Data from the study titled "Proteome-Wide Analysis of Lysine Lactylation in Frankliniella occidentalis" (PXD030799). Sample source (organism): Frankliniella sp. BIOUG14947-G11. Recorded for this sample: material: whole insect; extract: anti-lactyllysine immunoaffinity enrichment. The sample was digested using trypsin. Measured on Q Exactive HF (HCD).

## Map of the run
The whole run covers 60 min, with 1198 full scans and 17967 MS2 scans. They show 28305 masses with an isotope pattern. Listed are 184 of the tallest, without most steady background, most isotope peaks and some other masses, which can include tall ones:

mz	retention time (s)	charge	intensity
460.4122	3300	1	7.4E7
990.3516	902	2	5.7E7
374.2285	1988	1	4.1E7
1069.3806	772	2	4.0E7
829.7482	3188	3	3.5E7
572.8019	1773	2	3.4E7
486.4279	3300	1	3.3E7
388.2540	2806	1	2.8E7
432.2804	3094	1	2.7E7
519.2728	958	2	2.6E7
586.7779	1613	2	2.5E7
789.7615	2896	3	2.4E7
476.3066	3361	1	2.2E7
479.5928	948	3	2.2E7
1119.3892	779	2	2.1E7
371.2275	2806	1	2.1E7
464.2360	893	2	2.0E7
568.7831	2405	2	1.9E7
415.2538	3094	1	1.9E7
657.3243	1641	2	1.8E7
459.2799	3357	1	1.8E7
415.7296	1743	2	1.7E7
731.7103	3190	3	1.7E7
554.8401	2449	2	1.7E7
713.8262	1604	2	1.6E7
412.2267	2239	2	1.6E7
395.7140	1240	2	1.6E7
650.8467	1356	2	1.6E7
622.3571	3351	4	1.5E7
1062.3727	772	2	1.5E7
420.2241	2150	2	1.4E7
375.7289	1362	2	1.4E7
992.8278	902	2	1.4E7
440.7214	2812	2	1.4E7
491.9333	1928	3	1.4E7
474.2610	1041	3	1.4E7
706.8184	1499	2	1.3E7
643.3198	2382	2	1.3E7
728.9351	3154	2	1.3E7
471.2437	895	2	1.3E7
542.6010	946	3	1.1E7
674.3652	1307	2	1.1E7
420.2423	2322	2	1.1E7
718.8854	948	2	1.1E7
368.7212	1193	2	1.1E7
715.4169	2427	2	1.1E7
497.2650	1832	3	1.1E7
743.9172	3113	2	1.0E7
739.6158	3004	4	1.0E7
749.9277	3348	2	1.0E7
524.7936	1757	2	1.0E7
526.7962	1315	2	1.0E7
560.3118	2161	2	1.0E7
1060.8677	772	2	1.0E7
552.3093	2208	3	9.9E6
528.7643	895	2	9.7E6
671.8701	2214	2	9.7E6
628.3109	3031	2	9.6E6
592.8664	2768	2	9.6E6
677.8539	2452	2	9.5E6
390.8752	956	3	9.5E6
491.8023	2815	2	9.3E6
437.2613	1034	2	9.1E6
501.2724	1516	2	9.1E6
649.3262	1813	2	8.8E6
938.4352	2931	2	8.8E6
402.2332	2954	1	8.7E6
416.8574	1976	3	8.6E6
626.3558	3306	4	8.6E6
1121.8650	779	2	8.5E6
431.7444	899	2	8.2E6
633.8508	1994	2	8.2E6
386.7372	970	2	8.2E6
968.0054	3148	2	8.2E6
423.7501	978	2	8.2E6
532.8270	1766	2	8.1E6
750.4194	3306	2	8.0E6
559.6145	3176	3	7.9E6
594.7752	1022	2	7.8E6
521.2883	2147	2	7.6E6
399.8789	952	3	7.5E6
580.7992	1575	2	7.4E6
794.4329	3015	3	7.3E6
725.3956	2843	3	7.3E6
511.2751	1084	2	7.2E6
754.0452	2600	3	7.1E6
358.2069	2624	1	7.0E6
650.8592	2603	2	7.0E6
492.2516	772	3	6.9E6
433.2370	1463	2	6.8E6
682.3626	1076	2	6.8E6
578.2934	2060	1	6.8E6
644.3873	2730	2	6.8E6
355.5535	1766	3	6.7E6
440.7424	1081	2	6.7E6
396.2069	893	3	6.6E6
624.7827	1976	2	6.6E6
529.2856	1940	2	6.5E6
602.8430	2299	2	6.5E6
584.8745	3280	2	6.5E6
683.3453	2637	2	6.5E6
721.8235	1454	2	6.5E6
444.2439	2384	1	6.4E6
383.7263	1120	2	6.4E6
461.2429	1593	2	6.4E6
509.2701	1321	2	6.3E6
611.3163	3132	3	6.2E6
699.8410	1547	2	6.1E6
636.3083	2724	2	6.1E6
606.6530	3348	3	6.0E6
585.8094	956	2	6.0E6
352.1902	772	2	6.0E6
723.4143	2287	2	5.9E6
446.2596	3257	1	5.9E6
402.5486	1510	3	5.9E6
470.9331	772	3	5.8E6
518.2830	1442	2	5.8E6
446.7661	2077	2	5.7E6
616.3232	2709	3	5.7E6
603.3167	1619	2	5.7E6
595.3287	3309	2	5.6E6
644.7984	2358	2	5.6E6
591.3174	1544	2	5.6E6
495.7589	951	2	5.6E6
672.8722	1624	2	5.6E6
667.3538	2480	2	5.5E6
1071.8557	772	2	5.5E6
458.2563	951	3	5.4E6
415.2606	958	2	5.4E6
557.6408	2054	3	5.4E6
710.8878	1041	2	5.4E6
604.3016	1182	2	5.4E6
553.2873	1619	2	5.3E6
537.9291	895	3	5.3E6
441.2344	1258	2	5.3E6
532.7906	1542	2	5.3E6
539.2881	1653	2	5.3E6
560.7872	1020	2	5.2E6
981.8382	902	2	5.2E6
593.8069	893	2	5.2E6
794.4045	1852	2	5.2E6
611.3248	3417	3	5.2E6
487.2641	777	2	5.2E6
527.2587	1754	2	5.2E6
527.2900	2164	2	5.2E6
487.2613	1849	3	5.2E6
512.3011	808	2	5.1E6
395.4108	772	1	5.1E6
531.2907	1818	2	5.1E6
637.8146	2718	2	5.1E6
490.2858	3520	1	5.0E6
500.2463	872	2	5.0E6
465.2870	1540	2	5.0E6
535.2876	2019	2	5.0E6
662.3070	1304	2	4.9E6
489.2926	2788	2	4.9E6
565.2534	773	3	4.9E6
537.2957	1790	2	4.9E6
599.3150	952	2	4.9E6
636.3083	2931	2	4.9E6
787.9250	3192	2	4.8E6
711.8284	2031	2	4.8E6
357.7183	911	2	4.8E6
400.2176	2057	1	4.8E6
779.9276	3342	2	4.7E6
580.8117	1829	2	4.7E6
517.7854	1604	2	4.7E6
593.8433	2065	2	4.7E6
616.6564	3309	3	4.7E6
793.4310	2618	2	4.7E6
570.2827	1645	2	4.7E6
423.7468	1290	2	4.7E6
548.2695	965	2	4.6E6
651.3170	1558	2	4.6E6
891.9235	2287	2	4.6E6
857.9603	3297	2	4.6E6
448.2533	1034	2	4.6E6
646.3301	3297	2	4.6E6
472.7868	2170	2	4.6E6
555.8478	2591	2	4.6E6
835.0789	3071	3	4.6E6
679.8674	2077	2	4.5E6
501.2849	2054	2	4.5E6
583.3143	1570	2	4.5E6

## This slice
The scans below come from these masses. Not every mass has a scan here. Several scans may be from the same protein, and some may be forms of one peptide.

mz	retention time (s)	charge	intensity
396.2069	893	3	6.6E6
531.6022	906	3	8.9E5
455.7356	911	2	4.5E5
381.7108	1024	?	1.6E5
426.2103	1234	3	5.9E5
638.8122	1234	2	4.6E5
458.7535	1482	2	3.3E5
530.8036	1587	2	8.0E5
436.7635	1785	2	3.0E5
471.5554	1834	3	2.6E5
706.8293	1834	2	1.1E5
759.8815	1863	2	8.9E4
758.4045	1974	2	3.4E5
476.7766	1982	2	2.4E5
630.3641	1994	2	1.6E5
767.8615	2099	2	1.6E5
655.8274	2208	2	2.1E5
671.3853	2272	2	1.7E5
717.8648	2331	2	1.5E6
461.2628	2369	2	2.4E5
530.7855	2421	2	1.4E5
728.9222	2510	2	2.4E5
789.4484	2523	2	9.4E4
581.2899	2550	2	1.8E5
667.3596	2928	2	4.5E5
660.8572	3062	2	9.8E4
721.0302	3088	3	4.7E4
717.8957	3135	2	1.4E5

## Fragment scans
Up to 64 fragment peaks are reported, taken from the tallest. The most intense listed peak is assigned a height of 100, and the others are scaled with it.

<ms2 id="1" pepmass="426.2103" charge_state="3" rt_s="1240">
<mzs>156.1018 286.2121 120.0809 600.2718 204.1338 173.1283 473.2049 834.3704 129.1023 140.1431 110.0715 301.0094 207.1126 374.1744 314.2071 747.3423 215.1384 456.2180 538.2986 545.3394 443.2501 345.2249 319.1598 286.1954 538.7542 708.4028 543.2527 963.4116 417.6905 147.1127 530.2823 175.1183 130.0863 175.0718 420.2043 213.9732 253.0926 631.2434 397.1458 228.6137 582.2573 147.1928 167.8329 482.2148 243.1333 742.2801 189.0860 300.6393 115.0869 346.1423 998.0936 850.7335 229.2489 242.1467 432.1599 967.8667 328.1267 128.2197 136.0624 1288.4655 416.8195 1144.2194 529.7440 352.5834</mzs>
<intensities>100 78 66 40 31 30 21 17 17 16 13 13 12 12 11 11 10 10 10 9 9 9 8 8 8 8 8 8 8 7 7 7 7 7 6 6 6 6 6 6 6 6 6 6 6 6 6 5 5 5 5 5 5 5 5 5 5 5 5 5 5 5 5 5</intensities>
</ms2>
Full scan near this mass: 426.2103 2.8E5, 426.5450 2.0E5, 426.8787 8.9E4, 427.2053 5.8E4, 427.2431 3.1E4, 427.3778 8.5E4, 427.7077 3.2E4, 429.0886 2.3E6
Annotated peaks: 147.11 y1; 204.13 y2; 319.16 y3; 456.22 y4; 228.61 y4(2+); 543.25 y5; 600.27 y6; 300.64 y6(2+); 747.34 y7; 374.17 y7(2+); 834.37 y8; 417.69 y8(2+); 963.41 y9; 482.21 y9(2+); 538.75 y10(2+); 314.21 b2; 443.25 b3; 530.28 b4; 129.10 y1-H2O; 130.09 y1-NH3; 582.26 y6-H2O; 473.20 y9-H2O(2+); 529.74 y10-H2O(2+); 173.13 a1; 286.21 a2; 420.20 precursor-H2O(3+); 215.14 int. LE-CO; 243.13 int. LE; 253.09 int. HD; 397.15 int. GSHD; 110.07 imm(H); 120.08 imm(F)
Peptide: K(+72.02)LESFGSHDGK [probable]
Source protein: Peptidyl-prolyl cis-trans isomerase (LOC113205128, A0A482JL23, Frankliniella occidentalis)

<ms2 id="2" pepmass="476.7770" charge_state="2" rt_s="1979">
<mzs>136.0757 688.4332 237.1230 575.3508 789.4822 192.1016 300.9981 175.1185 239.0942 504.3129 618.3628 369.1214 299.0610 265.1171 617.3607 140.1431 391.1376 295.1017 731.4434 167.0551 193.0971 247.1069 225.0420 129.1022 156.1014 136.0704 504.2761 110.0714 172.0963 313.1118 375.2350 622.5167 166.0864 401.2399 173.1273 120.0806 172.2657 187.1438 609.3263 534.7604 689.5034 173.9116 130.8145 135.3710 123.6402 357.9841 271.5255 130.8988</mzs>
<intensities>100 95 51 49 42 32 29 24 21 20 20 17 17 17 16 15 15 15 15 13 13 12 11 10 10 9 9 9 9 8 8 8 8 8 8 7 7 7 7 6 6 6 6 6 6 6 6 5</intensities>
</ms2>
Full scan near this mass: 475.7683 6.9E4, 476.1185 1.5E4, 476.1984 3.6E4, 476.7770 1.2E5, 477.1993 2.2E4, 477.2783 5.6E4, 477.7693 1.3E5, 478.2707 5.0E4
Annotated peaks: 175.12 y1; 375.24 y3; 575.35 y4; 688.43 y5; 789.48 y6; 265.12 b2; 247.11 b2-H2O; 237.12 a2; 401.24 int. LK(+72.02)S; 136.08 imm(Y)
Peptide: YTLK(+72.02)SLR [probable]
Source protein: RNA polymerase sigma factor RpoD (KUF71_003951, A0AAE1LLF4, Frankliniella fusca)

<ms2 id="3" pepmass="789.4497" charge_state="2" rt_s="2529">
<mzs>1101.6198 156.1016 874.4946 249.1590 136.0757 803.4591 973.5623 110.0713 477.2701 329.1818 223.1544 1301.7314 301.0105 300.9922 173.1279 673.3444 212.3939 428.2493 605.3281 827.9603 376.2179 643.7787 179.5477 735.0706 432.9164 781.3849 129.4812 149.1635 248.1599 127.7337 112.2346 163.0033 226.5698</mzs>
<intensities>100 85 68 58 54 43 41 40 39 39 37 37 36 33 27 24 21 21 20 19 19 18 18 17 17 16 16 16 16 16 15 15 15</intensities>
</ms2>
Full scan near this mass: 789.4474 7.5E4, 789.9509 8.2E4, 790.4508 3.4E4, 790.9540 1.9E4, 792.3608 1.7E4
Annotated peaks: 248.16 y2; 376.22 y3; 803.46 y8; 874.49 y9; 973.56 y10; 1101.62 y12; 1301.73 y13; 477.27 b3; 605.33 b5; 249.16 a2; 329.18 int. K(+72.02)GA; 428.25 int. K(+72.02)GAV; 136.08 imm(Y)
Peptide: YIK(+72.02)GAVASGALVQTK [probable]
Source protein: Histone H1 (KUF71_022571, A0AAE1LCI8, Frankliniella fusca)

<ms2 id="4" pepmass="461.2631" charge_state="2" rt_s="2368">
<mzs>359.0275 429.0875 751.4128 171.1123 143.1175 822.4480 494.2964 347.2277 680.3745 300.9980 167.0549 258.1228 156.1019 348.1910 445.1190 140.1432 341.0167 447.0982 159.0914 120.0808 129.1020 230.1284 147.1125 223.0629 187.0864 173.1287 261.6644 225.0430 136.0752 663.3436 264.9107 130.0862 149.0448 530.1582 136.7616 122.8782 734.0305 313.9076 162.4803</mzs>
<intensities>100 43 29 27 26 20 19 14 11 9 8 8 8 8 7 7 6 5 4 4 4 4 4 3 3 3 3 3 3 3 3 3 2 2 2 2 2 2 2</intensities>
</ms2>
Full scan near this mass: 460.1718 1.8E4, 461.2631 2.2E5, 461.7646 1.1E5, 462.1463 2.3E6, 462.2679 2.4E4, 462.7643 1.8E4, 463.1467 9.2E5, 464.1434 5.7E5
Annotated peaks: 147.11 y1; 347.23 y2; 494.30 y3; 680.37 y4; 751.41 y5; 822.45 y6; 171.11 b2; 129.10 y1-H2O; 130.09 y1-NH3; 663.34 y4-NH3; 143.12 a2; 120.08 imm(F); 159.09 imm(W)
Peptide: VAAWFK(+72.02)K [probable]
Source protein: Glutathione S-transferase 1-like (LOC113212181, A0A6J1T4N1, Frankliniella occidentalis)

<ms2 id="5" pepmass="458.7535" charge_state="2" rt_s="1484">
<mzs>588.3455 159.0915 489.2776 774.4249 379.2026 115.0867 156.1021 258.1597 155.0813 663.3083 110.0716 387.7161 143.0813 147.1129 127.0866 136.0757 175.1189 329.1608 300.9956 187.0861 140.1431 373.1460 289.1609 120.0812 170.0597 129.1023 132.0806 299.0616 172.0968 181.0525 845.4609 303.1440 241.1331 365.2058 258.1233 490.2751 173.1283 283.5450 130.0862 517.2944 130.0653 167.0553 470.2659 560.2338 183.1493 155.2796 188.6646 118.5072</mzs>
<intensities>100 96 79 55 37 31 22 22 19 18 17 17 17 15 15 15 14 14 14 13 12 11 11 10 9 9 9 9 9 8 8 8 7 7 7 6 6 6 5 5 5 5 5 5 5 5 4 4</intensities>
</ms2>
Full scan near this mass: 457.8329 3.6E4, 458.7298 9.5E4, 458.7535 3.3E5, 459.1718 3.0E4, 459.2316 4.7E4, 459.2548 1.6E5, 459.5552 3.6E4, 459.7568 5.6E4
Annotated peaks: 175.12 y1; 289.16 y2; 489.28 y3; 588.35 y4; 774.42 y5; 387.72 y5(2+); 845.46 y6; 143.08 b2; 329.16 b3; 379.20 y5-NH3(2+); 115.09 a2; 258.12 int. AW; 159.09 imm(W)
Peptide: AAWVK(+72.02)NR [probable]
Source protein: Chitinase-like protein Idgf4 (LOC113205255, A0A9C6U7Z1, Frankliniella occidentalis)

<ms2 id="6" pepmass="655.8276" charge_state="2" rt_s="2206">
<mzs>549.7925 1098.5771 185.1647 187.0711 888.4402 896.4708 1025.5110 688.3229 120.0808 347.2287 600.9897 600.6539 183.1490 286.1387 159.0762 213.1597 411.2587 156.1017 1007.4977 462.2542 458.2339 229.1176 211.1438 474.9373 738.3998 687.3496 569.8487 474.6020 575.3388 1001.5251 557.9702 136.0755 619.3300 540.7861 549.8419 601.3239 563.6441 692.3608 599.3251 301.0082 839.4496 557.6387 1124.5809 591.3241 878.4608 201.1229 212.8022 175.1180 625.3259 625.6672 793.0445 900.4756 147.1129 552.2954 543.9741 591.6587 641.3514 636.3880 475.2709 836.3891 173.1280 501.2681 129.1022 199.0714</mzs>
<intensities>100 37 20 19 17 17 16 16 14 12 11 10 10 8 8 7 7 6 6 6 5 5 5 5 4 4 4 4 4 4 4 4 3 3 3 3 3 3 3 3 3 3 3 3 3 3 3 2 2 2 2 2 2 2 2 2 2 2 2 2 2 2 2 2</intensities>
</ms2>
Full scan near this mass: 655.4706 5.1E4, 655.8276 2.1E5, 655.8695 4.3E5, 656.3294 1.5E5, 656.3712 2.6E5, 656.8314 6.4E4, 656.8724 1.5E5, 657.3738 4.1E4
Annotated peaks: 147.11 y1; 347.23 y2; 462.25 y3; 575.34 y4; 738.40 y5; 839.45 y6; 896.47 y7; 1025.51 y8; 1124.58 y9; 187.07 b2; 286.14 b3; 129.10 y1-H2O; 878.46 y7-H2O; 1007.50 y8-H2O; 159.08 a2; 136.08 imm(Y)
Peptide: DAVEGTYIDK(+72.02)K [probable]
Source protein: Small ribosomal subunit protein uS17 (LOC113206082, A0A6J1SEN7, Frankliniella occidentalis)

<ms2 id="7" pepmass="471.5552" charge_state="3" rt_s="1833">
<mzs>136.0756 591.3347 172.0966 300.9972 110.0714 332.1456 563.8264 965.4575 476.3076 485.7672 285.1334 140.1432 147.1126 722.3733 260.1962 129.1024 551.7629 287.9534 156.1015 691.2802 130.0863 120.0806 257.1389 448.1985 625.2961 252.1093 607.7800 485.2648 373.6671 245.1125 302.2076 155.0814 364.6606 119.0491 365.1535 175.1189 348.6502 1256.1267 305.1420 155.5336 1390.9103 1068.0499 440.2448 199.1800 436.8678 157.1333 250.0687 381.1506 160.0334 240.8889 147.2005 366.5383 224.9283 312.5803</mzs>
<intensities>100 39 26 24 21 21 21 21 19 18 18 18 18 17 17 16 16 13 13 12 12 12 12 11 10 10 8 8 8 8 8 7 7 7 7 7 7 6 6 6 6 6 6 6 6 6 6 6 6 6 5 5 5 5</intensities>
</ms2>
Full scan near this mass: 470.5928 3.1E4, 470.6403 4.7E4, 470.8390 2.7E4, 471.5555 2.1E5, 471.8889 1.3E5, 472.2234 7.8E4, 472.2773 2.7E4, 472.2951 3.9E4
Annotated peaks: 147.11 y1; 260.20 y2; 722.37 y5; 965.46 y7; 551.76 y8(2+); 625.30 y9(2+); 448.20 b3; 691.28 b5; 129.10 y1-H2O; 130.09 y1-NH3; 381.15 int. HNE; 110.07 imm(H); 120.08 imm(F); 136.08 imm(Y)
Peptide: YFHNEM(+15.99)DK(+72.02)LK [probable]
Source protein: Inosine-5'-monophosphate dehydrogenase (LOC113214682, A0A6J1TGG2, Frankliniella occidentalis)

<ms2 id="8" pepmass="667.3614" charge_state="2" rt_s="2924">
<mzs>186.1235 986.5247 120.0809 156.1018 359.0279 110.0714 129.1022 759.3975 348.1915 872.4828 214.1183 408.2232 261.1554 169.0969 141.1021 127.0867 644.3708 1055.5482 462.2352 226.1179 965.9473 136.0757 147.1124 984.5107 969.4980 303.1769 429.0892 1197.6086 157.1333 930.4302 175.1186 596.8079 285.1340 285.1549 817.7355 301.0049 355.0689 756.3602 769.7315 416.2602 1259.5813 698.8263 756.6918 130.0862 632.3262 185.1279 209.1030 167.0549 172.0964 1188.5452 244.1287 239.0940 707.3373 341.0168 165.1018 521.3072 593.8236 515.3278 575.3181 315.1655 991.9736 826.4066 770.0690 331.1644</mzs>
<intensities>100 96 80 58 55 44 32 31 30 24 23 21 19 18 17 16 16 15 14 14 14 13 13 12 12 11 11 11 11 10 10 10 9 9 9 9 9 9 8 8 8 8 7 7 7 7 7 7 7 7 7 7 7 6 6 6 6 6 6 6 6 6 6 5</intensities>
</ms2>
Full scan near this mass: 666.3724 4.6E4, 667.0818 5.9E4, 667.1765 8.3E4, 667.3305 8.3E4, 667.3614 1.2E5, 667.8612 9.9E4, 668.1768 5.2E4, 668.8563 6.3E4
Annotated peaks: 175.12 y1; 303.18 y2; 416.26 y3; 515.33 y4; 644.37 y5; 759.40 y6; 872.48 y7; 986.52 y8; 593.82 y9(2+); 348.19 b2; 462.24 b3; 575.32 b4; 969.50 y8-NH3; 331.16 b2-NH3; 120.08 imm(F)
Peptide: FK(+72.02)NLDEVIQR [probable]
Source protein: Aldehyde dehydrogenase, mitochondrial (LOC113202362, A0A6J1RTK4, Frankliniella occidentalis)

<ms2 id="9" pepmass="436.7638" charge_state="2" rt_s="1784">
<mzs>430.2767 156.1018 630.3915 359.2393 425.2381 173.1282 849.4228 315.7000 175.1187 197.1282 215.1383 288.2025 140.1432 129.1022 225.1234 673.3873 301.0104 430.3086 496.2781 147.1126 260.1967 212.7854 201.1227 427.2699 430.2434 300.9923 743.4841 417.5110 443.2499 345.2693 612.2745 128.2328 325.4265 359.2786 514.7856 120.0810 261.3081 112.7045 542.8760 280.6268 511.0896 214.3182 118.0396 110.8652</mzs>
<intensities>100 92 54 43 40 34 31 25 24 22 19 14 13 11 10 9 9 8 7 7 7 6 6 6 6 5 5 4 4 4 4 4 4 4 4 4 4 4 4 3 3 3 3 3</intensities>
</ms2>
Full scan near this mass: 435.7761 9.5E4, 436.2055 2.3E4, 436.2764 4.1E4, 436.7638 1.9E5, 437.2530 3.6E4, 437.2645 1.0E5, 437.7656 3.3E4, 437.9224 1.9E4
Annotated peaks: 175.12 y1; 288.20 y2; 359.24 y3; 430.28 y4; 630.39 y5; 315.70 y5(2+); 443.25 b3; 225.12 b2-H2O; 425.24 b3-H2O; 496.28 b4-H2O; 215.14 a2
Peptide: ELK(+72.02)AALR [probable]
Source protein: Chitinase-like protein Idgf4 (LOC113205255, A0A9C6U7Z1, Frankliniella occidentalis)

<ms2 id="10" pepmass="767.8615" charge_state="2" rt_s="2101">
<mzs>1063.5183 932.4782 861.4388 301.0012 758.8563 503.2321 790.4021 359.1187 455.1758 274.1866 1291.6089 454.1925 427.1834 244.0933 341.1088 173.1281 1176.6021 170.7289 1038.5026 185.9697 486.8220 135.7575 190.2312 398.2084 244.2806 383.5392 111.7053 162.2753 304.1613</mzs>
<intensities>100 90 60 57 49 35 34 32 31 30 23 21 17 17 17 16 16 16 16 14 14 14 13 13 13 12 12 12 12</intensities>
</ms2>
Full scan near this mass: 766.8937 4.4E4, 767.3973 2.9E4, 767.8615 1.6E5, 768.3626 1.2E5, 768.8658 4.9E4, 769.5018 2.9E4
Annotated peaks: 274.19 y2; 1063.52 y9; 1176.60 y10; 244.09 b2; 359.12 b3; 341.11 b3-H2O; 454.19 b4-H2O; 455.18 b4-NH3; 758.86 precursor-H2O(2+)
Peptide: QDDIM(+15.99)AANAK(+72.02)DVR [unlikely]
Source protein: Delta-1-pyrroline-5-carboxylate synthase (LOC113217263, A0A9C6UC60, Frankliniella occidentalis), if the peptide is right

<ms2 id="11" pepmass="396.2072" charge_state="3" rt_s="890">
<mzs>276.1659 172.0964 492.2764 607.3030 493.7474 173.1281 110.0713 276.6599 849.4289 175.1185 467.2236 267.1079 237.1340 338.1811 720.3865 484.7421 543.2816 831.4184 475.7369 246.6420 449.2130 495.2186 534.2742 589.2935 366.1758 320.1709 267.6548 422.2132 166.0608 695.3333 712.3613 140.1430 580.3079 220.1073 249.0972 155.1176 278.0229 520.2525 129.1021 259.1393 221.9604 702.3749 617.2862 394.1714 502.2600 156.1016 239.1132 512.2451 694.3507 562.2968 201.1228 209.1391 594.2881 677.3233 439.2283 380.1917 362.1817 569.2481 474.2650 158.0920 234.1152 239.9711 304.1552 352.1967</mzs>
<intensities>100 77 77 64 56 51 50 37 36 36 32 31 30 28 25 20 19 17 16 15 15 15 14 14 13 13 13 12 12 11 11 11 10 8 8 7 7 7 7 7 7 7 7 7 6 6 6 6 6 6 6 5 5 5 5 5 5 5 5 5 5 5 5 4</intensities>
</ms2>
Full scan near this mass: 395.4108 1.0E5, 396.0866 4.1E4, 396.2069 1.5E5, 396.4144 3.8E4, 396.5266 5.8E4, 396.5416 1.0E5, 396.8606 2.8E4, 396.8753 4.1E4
Annotated peaks: 175.12 y1; 607.30 y4; 304.16 y4(2+); 720.39 y5; 849.43 y6; 338.18 b2; 467.22 b3; 234.12 b3(2+); 580.31 b4; 158.09 y1-NH3; 589.29 y4-H2O; 702.37 y5-H2O; 831.42 y6-H2O; 320.17 b2-H2O; 449.21 b3-H2O; 562.30 b4-H2O; 439.23 a3; 110.07 imm(H)
Peptide: HK(+72.02)ELM(+15.99)RER [likely]
Source protein: Trithorax group protein osa isoform X1 (LOC113202413, A0A6J1RZM9, Frankliniella occidentalis), if the peptide is right

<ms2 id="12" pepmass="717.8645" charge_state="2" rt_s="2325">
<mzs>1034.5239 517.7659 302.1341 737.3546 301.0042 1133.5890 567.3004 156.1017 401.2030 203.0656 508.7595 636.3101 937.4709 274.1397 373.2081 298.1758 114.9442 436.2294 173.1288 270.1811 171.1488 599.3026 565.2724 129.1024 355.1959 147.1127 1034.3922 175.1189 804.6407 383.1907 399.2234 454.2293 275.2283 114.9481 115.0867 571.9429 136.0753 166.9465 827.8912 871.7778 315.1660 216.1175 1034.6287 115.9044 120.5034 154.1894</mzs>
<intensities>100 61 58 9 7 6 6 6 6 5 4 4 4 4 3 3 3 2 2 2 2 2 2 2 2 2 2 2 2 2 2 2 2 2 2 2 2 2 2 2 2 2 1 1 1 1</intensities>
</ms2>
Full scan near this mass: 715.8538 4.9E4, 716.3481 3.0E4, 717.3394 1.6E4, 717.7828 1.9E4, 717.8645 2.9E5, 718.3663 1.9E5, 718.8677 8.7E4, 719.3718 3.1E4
Annotated peaks: 175.12 y1; 436.23 y3; 565.27 y4; 636.31 y5; 737.35 y6; 937.47 y7; 1034.52 y8; 517.77 y8(2+); 1133.59 y9; 567.30 y9(2+); 203.07 b2; 302.13 b3; 401.20 b4; 508.76 y8-H2O(2+); 383.19 b4-H2O; 274.14 a3; 373.21 a4; 270.18 int. PK(+72.02)-CO; 298.18 int. PK(+72.02); 399.22 int. PK(+72.02)T; 599.30 int. PK(+72.02)TAE
Peptide: SDVVPK(+72.02)TAENFR [probable]
Source protein: Peptidyl-prolyl cis-trans isomerase (LOC113205128, A0A482JL23, Frankliniella occidentalis)

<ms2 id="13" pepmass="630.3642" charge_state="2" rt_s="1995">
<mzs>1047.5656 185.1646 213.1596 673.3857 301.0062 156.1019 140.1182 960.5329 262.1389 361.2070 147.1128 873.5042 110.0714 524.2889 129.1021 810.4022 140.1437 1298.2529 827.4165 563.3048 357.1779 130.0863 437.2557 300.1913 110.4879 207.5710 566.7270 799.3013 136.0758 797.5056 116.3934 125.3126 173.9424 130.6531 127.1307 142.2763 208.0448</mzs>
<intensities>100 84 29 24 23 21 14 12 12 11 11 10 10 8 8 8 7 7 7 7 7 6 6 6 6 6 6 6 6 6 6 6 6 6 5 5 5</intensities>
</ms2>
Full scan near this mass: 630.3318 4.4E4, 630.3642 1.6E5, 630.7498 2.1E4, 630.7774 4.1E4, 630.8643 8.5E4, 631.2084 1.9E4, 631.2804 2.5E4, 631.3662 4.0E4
Annotated peaks: 147.11 y1; 262.14 y2; 361.21 y3; 673.39 y6; 873.50 y7; 437.26 y7(2+); 960.53 y8; 1047.57 y9; 524.29 y9(2+); 213.16 b2; 300.19 b3; 129.10 y1-H2O; 130.09 y1-NH3; 185.16 a2
Peptide: VISSK(+72.02)AQIVDK [probable]
Source protein: FAD-dependent oxidoreductase domain-containing protein 1 (LOC113212125, A0A9C6X6P1, Frankliniella occidentalis)

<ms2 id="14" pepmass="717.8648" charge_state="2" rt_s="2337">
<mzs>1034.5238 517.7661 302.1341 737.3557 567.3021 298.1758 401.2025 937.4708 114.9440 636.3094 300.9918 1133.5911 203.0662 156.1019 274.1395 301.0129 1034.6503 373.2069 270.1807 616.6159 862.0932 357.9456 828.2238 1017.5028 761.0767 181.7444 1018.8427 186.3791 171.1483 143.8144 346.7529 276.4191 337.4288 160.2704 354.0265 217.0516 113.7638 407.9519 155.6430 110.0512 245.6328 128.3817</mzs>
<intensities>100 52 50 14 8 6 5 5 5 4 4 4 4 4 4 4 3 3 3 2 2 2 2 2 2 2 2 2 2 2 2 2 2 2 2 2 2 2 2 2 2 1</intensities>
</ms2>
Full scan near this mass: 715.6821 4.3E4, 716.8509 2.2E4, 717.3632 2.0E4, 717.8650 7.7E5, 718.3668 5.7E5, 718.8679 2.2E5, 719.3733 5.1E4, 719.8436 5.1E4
The same precursor as scan 12 and at about the same time. Shared peaks include that scan's b4, y5, y6, y7, y8, y8(2+), y9 and y9(2+).
Annotated peaks: 636.31 y5; 737.36 y6; 937.47 y7; 1034.52 y8; 517.77 y8(2+); 1133.59 y9; 567.30 y9(2+); 203.07 b2; 302.13 b3; 401.20 b4; 1017.50 y8-NH3; 274.14 a3; 373.21 a4; 270.18 int. PK(+72.02)-CO; 298.18 int. PK(+72.02)
Peptide: SDVVPK(+72.02)TAENFR [probable]
Source protein: Peptidyl-prolyl cis-trans isomerase (LOC113205128, A0A482JL23, Frankliniella occidentalis)

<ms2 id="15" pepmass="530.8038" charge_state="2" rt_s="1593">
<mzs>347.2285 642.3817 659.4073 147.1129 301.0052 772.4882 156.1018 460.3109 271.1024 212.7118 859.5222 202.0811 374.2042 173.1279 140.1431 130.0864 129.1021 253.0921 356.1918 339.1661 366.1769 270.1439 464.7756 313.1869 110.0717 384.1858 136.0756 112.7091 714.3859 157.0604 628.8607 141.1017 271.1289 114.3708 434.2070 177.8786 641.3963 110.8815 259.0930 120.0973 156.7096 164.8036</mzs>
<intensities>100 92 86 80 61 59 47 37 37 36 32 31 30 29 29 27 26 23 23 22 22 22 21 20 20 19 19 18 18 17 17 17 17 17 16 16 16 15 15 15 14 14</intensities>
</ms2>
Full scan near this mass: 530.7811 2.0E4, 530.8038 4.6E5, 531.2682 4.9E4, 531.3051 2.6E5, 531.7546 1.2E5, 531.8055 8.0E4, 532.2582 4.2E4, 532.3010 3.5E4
Annotated peaks: 147.11 y1; 347.23 y2; 460.31 y3; 659.41 y5; 772.49 y6; 859.52 y7; 202.08 b3; 714.39 b8; 129.10 y1-H2O; 130.09 y1-NH3; 642.38 y5-NH3; 464.78 y8-H2O(2+); 271.10 b4-H2O; 384.19 b5-H2O; 313.19 int. LQA
Peptide: GGSSLQAIK(+72.02)K [probable]
Source protein: Histone H1 (KUF71_022571, A0AAE1LCI8, Frankliniella fusca)

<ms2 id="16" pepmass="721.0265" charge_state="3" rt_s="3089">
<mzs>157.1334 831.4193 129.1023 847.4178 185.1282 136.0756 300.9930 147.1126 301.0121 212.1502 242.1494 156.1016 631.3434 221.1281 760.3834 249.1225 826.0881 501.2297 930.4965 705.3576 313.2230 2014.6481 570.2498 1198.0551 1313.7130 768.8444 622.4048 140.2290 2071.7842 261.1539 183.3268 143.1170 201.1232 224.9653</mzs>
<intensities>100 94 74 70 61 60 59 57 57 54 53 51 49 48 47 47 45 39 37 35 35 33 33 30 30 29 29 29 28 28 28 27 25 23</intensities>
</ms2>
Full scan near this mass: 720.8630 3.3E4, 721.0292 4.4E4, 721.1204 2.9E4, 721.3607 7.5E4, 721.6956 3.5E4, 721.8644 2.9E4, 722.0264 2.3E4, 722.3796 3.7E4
Annotated peaks: 147.11 y1; 261.15 y3; 631.34 y6; 760.38 y7; 831.42 y8; 930.50 y9; 249.12 b2; 705.36 b6; 129.10 y1-H2O; 501.23 y5-NH3; 221.13 a2; 242.15 int. AVA
Peptide: TFQTINPATGEAVAEIQEGGK [probable]
Source protein: Aldehyde dehydrogenase, mitochondrial (LOC113202362, A0A6J1RTK4, Frankliniella occidentalis)

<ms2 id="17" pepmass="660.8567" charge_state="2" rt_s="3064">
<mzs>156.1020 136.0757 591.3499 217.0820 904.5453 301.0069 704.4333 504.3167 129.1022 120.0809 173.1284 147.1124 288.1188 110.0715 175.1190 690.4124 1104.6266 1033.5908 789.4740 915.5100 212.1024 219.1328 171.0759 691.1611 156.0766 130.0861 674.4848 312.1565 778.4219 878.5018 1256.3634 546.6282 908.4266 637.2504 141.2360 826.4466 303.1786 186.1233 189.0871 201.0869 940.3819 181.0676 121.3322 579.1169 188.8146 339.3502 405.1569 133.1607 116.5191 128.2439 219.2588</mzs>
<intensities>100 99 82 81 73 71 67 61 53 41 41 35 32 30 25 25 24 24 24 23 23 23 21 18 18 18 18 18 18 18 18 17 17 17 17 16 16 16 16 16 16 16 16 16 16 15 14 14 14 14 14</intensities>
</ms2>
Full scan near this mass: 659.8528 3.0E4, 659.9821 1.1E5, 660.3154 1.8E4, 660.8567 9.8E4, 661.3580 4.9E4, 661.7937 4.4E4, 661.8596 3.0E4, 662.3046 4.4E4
Annotated peaks: 147.11 y1; 504.32 y4; 591.35 y5; 704.43 y6; 904.55 y7; 1033.59 y8; 1104.63 y9; 217.08 b2; 288.12 b3; 129.10 y1-H2O; 130.09 y1-NH3; 189.09 a2; 120.08 imm(F)
Peptide: TDAEK(+72.02)LSPFIK [probable]
Source protein: Histone H1 (KUF71_022571, A0AAE1LCI8, Frankliniella fusca)

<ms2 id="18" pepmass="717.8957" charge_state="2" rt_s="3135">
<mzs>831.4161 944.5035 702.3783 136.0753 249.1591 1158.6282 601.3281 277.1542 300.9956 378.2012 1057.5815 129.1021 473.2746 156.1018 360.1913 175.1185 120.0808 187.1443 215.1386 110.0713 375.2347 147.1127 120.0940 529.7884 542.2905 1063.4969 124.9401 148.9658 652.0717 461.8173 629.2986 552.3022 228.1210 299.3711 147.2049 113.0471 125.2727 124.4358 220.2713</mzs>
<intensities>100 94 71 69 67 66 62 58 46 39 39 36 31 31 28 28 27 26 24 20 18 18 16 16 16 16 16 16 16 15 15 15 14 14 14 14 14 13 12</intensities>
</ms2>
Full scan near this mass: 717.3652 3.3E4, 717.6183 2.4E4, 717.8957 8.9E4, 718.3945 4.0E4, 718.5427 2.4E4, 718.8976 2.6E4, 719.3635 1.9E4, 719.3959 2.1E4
Annotated peaks: 175.12 y1; 375.23 y2; 601.33 y4; 702.38 y5; 831.42 y6; 944.50 y7; 1057.58 y8; 1158.63 y9; 277.15 b2; 378.20 b3; 360.19 b3-H2O; 473.27 b4-H2O; 249.16 a2; 187.14 int. LT-CO; 215.14 int. LT; 136.08 imm(Y)
Peptide: YLTLLETPEK(+72.02)R [probable]
Source protein: Chitinase-like protein Idgf4 (LOC113205255, A0A9C6U7Z1, Frankliniella occidentalis)

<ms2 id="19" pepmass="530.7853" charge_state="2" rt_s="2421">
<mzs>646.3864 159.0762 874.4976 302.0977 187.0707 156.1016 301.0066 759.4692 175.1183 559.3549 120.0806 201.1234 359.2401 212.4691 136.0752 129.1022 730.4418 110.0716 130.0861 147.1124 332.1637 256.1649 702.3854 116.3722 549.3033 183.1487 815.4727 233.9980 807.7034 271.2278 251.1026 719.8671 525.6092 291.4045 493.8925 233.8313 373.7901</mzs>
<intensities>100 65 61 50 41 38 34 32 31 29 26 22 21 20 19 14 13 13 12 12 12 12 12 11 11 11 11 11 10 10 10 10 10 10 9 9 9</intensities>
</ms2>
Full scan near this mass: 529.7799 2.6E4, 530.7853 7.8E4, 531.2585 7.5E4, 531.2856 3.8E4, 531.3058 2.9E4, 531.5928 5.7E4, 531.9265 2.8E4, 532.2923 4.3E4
Annotated peaks: 175.12 y1; 359.24 y3; 559.35 y4; 646.39 y5; 759.47 y6; 874.50 y7; 187.07 b2; 302.10 b3; 159.08 a2; 201.12 int. LS
Peptide: DADLSK(+72.02)ALR [probable]
Source protein: Delta-1-pyrroline-5-carboxylate synthase (LOC113217263, A0A9C6UC60, Frankliniella occidentalis)

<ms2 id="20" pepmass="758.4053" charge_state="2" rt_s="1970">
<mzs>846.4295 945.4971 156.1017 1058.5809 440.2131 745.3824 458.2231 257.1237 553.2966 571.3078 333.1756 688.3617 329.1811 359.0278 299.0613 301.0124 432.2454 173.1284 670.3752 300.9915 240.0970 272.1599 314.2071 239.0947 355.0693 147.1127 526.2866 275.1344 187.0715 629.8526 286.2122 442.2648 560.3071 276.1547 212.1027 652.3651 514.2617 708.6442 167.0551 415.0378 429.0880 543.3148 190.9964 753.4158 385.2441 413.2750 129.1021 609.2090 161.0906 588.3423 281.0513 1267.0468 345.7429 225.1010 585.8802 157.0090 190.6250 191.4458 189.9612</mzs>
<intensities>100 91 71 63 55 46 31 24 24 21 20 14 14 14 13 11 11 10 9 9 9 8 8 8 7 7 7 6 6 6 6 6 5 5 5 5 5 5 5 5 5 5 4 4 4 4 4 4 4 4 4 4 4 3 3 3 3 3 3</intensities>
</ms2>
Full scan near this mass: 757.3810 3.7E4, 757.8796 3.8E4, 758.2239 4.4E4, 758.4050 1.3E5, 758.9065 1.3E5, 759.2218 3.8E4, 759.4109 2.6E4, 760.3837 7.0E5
Annotated peaks: 147.11 y1; 276.15 y2; 333.18 y3; 432.25 y4; 560.31 y5; 688.36 y7; 745.38 y8; 846.43 y9; 945.50 y10; 1058.58 y11; 629.85 y12(2+); 187.07 b2; 458.22 b4; 571.31 b5; 670.38 b6; 129.10 y1-H2O; 240.10 b3-H2O; 440.21 b4-H2O; 553.30 b5-H2O; 652.37 b6-H2O; 753.42 b7-H2O; 543.31 a5; 257.12 int. GAQ; 272.16 int. AK(+72.02); 286.21 int. K(+72.02)L-CO; 314.21 int. K(+72.02)L; 329.18 int. GAK(+72.02); 385.24 int. AK(+72.02)L; 413.28 int. K(+72.02)LV; 442.26 int. GAK(+72.02)L
Peptide: EGAK(+72.02)LVTGGAQVGEK [probable]
Source protein: Aldehyde dehydrogenase, mitochondrial (LOC113202362, A0A6J1RTK4, Frankliniella occidentalis)

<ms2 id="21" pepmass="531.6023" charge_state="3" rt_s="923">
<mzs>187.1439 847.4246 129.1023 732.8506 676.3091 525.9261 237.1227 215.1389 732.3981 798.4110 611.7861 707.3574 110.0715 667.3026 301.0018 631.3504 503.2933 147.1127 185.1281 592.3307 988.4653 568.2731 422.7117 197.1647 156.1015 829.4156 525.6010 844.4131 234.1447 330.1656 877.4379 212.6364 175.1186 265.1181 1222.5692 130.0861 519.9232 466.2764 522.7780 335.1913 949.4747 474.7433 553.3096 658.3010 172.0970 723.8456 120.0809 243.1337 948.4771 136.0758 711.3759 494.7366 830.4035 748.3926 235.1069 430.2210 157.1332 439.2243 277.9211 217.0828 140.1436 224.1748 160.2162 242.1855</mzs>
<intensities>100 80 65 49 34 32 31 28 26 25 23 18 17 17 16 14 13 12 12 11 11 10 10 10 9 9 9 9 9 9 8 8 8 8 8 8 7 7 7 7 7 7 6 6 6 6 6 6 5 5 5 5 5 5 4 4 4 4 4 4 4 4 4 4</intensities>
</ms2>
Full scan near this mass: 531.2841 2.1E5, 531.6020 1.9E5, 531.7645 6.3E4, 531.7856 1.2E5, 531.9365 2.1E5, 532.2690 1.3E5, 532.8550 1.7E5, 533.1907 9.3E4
Annotated peaks: 147.11 y1; 234.14 y2; 335.19 y3; 592.33 y5; 707.36 y6; 844.41 y7; 422.71 y7(2+); 988.47 y9; 494.74 y9(2+); 568.27 y10(2+); 1222.57 y11; 611.79 y11(2+); 676.31 y12(2+); 732.85 y13(2+); 242.19 b2; 723.85 b13(2+); 129.10 y1-H2O; 130.09 y1-NH3; 667.30 y12-H2O(2+); 224.17 b2-H2O; 525.60 precursor-H2O(3+); 525.93 precursor-NH3(3+); 330.17 int. LES; 110.07 imm(H); 120.08 imm(F)
Peptide: KLESFGSHDGK(+72.02)TSK [probable]
Source protein: Peptidyl-prolyl cis-trans isomerase (LOC113205128, A0A482JL23, Frankliniella occidentalis)

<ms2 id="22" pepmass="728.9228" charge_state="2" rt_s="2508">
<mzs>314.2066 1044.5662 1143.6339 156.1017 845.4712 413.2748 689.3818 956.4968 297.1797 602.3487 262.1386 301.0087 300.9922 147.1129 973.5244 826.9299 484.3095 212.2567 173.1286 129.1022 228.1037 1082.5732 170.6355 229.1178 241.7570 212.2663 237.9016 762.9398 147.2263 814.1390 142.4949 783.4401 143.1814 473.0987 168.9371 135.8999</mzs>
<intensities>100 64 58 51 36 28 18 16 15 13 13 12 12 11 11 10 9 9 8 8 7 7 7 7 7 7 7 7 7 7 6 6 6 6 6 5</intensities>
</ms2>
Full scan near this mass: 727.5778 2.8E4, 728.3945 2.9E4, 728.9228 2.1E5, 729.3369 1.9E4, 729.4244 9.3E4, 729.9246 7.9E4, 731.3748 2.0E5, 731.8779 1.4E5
Annotated peaks: 147.11 y1; 262.14 y2; 602.35 y6; 689.38 y7; 845.47 y9; 973.52 y10; 1044.57 y11; 1143.63 y12; 314.21 b2; 413.27 b3; 484.31 b4; 129.10 y1-H2O; 956.50 y10-NH3; 297.18 b2-NH3
Peptide: LK(+72.02)VAQGVSGAIVDK [probable]
Source protein: Inosine-5'-monophosphate dehydrogenase (LOC113214682, A0A6J1TGG2, Frankliniella occidentalis)

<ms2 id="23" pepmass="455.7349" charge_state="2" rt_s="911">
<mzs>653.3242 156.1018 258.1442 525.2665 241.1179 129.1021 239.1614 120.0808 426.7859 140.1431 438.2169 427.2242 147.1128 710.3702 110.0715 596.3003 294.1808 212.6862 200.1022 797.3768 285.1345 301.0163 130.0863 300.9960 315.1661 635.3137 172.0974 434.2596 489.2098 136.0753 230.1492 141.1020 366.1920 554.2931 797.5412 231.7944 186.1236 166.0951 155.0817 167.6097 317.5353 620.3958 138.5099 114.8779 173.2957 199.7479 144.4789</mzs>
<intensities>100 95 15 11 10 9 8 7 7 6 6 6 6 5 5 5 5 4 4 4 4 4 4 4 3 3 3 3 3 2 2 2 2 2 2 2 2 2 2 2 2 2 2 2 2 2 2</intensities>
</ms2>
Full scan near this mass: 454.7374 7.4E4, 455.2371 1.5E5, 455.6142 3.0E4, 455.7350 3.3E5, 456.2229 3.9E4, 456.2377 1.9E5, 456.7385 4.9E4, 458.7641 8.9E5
Annotated peaks: 147.11 y1; 294.18 y2; 525.27 y5; 596.30 y6; 653.32 y7; 427.22 y8(2+); 258.14 b2; 315.17 b3; 129.10 y1-H2O; 130.09 y1-NH3; 635.31 y7-H2O; 241.12 b2-NH3; 230.15 a2; 120.08 imm(F)
Peptide: GK(+72.02)GASGSFK [probable]
Source protein: Histone H1 (KUF71_022571, A0AAE1LCI8, Frankliniella fusca)

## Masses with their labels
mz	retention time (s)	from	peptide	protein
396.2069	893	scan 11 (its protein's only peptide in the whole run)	HK(+72.02)ELM(+15.99)RER (uncertain)	Trithorax group protein osa isoform X1 (A0A6J1RZM9), if the peptide is right (rests on one peptide)
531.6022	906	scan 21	KLESFGSHDGK(+72.02)TSK	Peptidyl-prolyl cis-trans isomerase (A0A482JL23)
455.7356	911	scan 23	GK(+72.02)GASGSFK	Histone H1 (A0AAE1LCI8)
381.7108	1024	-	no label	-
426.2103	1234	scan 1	K(+72.02)LESFGSHDGK	Peptidyl-prolyl cis-trans isomerase (A0A482JL23)
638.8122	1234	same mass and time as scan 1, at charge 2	K(+72.02)LESFGSHDGK	Peptidyl-prolyl cis-trans isomerase (A0A482JL23)
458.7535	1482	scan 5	AAWVK(+72.02)NR	Chitinase-like protein Idgf4 (A0A9C6U7Z1)
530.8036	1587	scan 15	GGSSLQAIK(+72.02)K	Histone H1 (A0AAE1LCI8)
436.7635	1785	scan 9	ELK(+72.02)AALR	Chitinase-like protein Idgf4 (A0A9C6U7Z1)
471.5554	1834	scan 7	YFHNEM(+15.99)DK(+72.02)LK	Inosine-5'-monophosphate dehydrogenase (A0A6J1TGG2)
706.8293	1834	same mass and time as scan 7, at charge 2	YFHNEM(+15.99)DK(+72.02)LK	Inosine-5'-monophosphate dehydrogenase (A0A6J1TGG2)
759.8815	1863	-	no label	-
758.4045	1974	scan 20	EGAK(+72.02)LVTGGAQVGEK	Aldehyde dehydrogenase, mitochondrial (A0A6J1RTK4)
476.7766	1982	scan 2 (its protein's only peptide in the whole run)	YTLK(+72.02)SLR	RNA polymerase sigma factor RpoD (A0AAE1LLF4) (rests on one peptide)
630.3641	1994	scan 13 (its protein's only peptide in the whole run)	VISSK(+72.02)AQIVDK	FAD-dependent oxidoreductase domain-containing protein 1 (A0A9C6X6P1) (rests on one peptide)
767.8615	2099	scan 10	QDDIM(+15.99)AANAK(+72.02)DVR (only a guess)	Delta-1-pyrroline-5-carboxylate synthase (A0A9C6UC60), if the peptide is right
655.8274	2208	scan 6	DAVEGTYIDK(+72.02)K	Small ribosomal subunit protein uS17 (A0A6J1SEN7)
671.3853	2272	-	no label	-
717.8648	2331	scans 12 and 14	SDVVPK(+72.02)TAENFR	Peptidyl-prolyl cis-trans isomerase (A0A482JL23)
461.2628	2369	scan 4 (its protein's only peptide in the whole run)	VAAWFK(+72.02)K	Glutathione S-transferase 1-like (A0A6J1T4N1) (rests on one peptide)
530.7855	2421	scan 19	DADLSK(+72.02)ALR	Delta-1-pyrroline-5-carboxylate synthase (A0A9C6UC60)
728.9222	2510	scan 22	LK(+72.02)VAQGVSGAIVDK	Inosine-5'-monophosphate dehydrogenase (A0A6J1TGG2)
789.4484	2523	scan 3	YIK(+72.02)GAVASGALVQTK	Histone H1 (A0AAE1LCI8)
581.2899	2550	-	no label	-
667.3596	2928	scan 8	FK(+72.02)NLDEVIQR	Aldehyde dehydrogenase, mitochondrial (A0A6J1RTK4)
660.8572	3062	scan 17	TDAEK(+72.02)LSPFIK	Histone H1 (A0AAE1LCI8)
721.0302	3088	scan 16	TFQTINPATGEAVAEIQEGGK	Aldehyde dehydrogenase, mitochondrial (A0A6J1RTK4)
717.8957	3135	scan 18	YLTLLETPEK(+72.02)R	Chitinase-like protein Idgf4 (A0A9C6U7Z1)

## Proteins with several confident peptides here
- Scans 1, 12, 14 and 21: 3 peptides of Peptidyl-prolyl cis-trans isomerase (LOC113205128, A0A482JL23, Frankliniella occidentalis). These scans cover residues 66-77 and 181-194 of its 205 residues.
- Scans 3, 15, 17 and 23: 4 peptides of Histone H1 (KUF71_022571, A0AAE1LCI8, Frankliniella fusca). These scans cover residues 51-60, 68-78 and 80-103 of its 245 residues.
- Scans 5, 9 and 18: 3 peptides of Chitinase-like protein Idgf4 (LOC113205255, A0A9C6U7Z1, Frankliniella occidentalis). These scans cover residues 117-127, 197-203 and 393-399 of its 433 residues.
- Scans 7 and 22: 2 peptides of Inosine-5'-monophosphate dehydrogenase (LOC113214682, A0A6J1TGG2, Frankliniella occidentalis). These scans cover residues 434-455 of its 519 residues.
- Scans 8, 16 and 20: 3 peptides of Aldehyde dehydrogenase, mitochondrial (LOC113202362, A0A6J1RTK4, Frankliniella occidentalis). These scans cover residues 65-85, 390-404 and 437-446 of its 527 residues.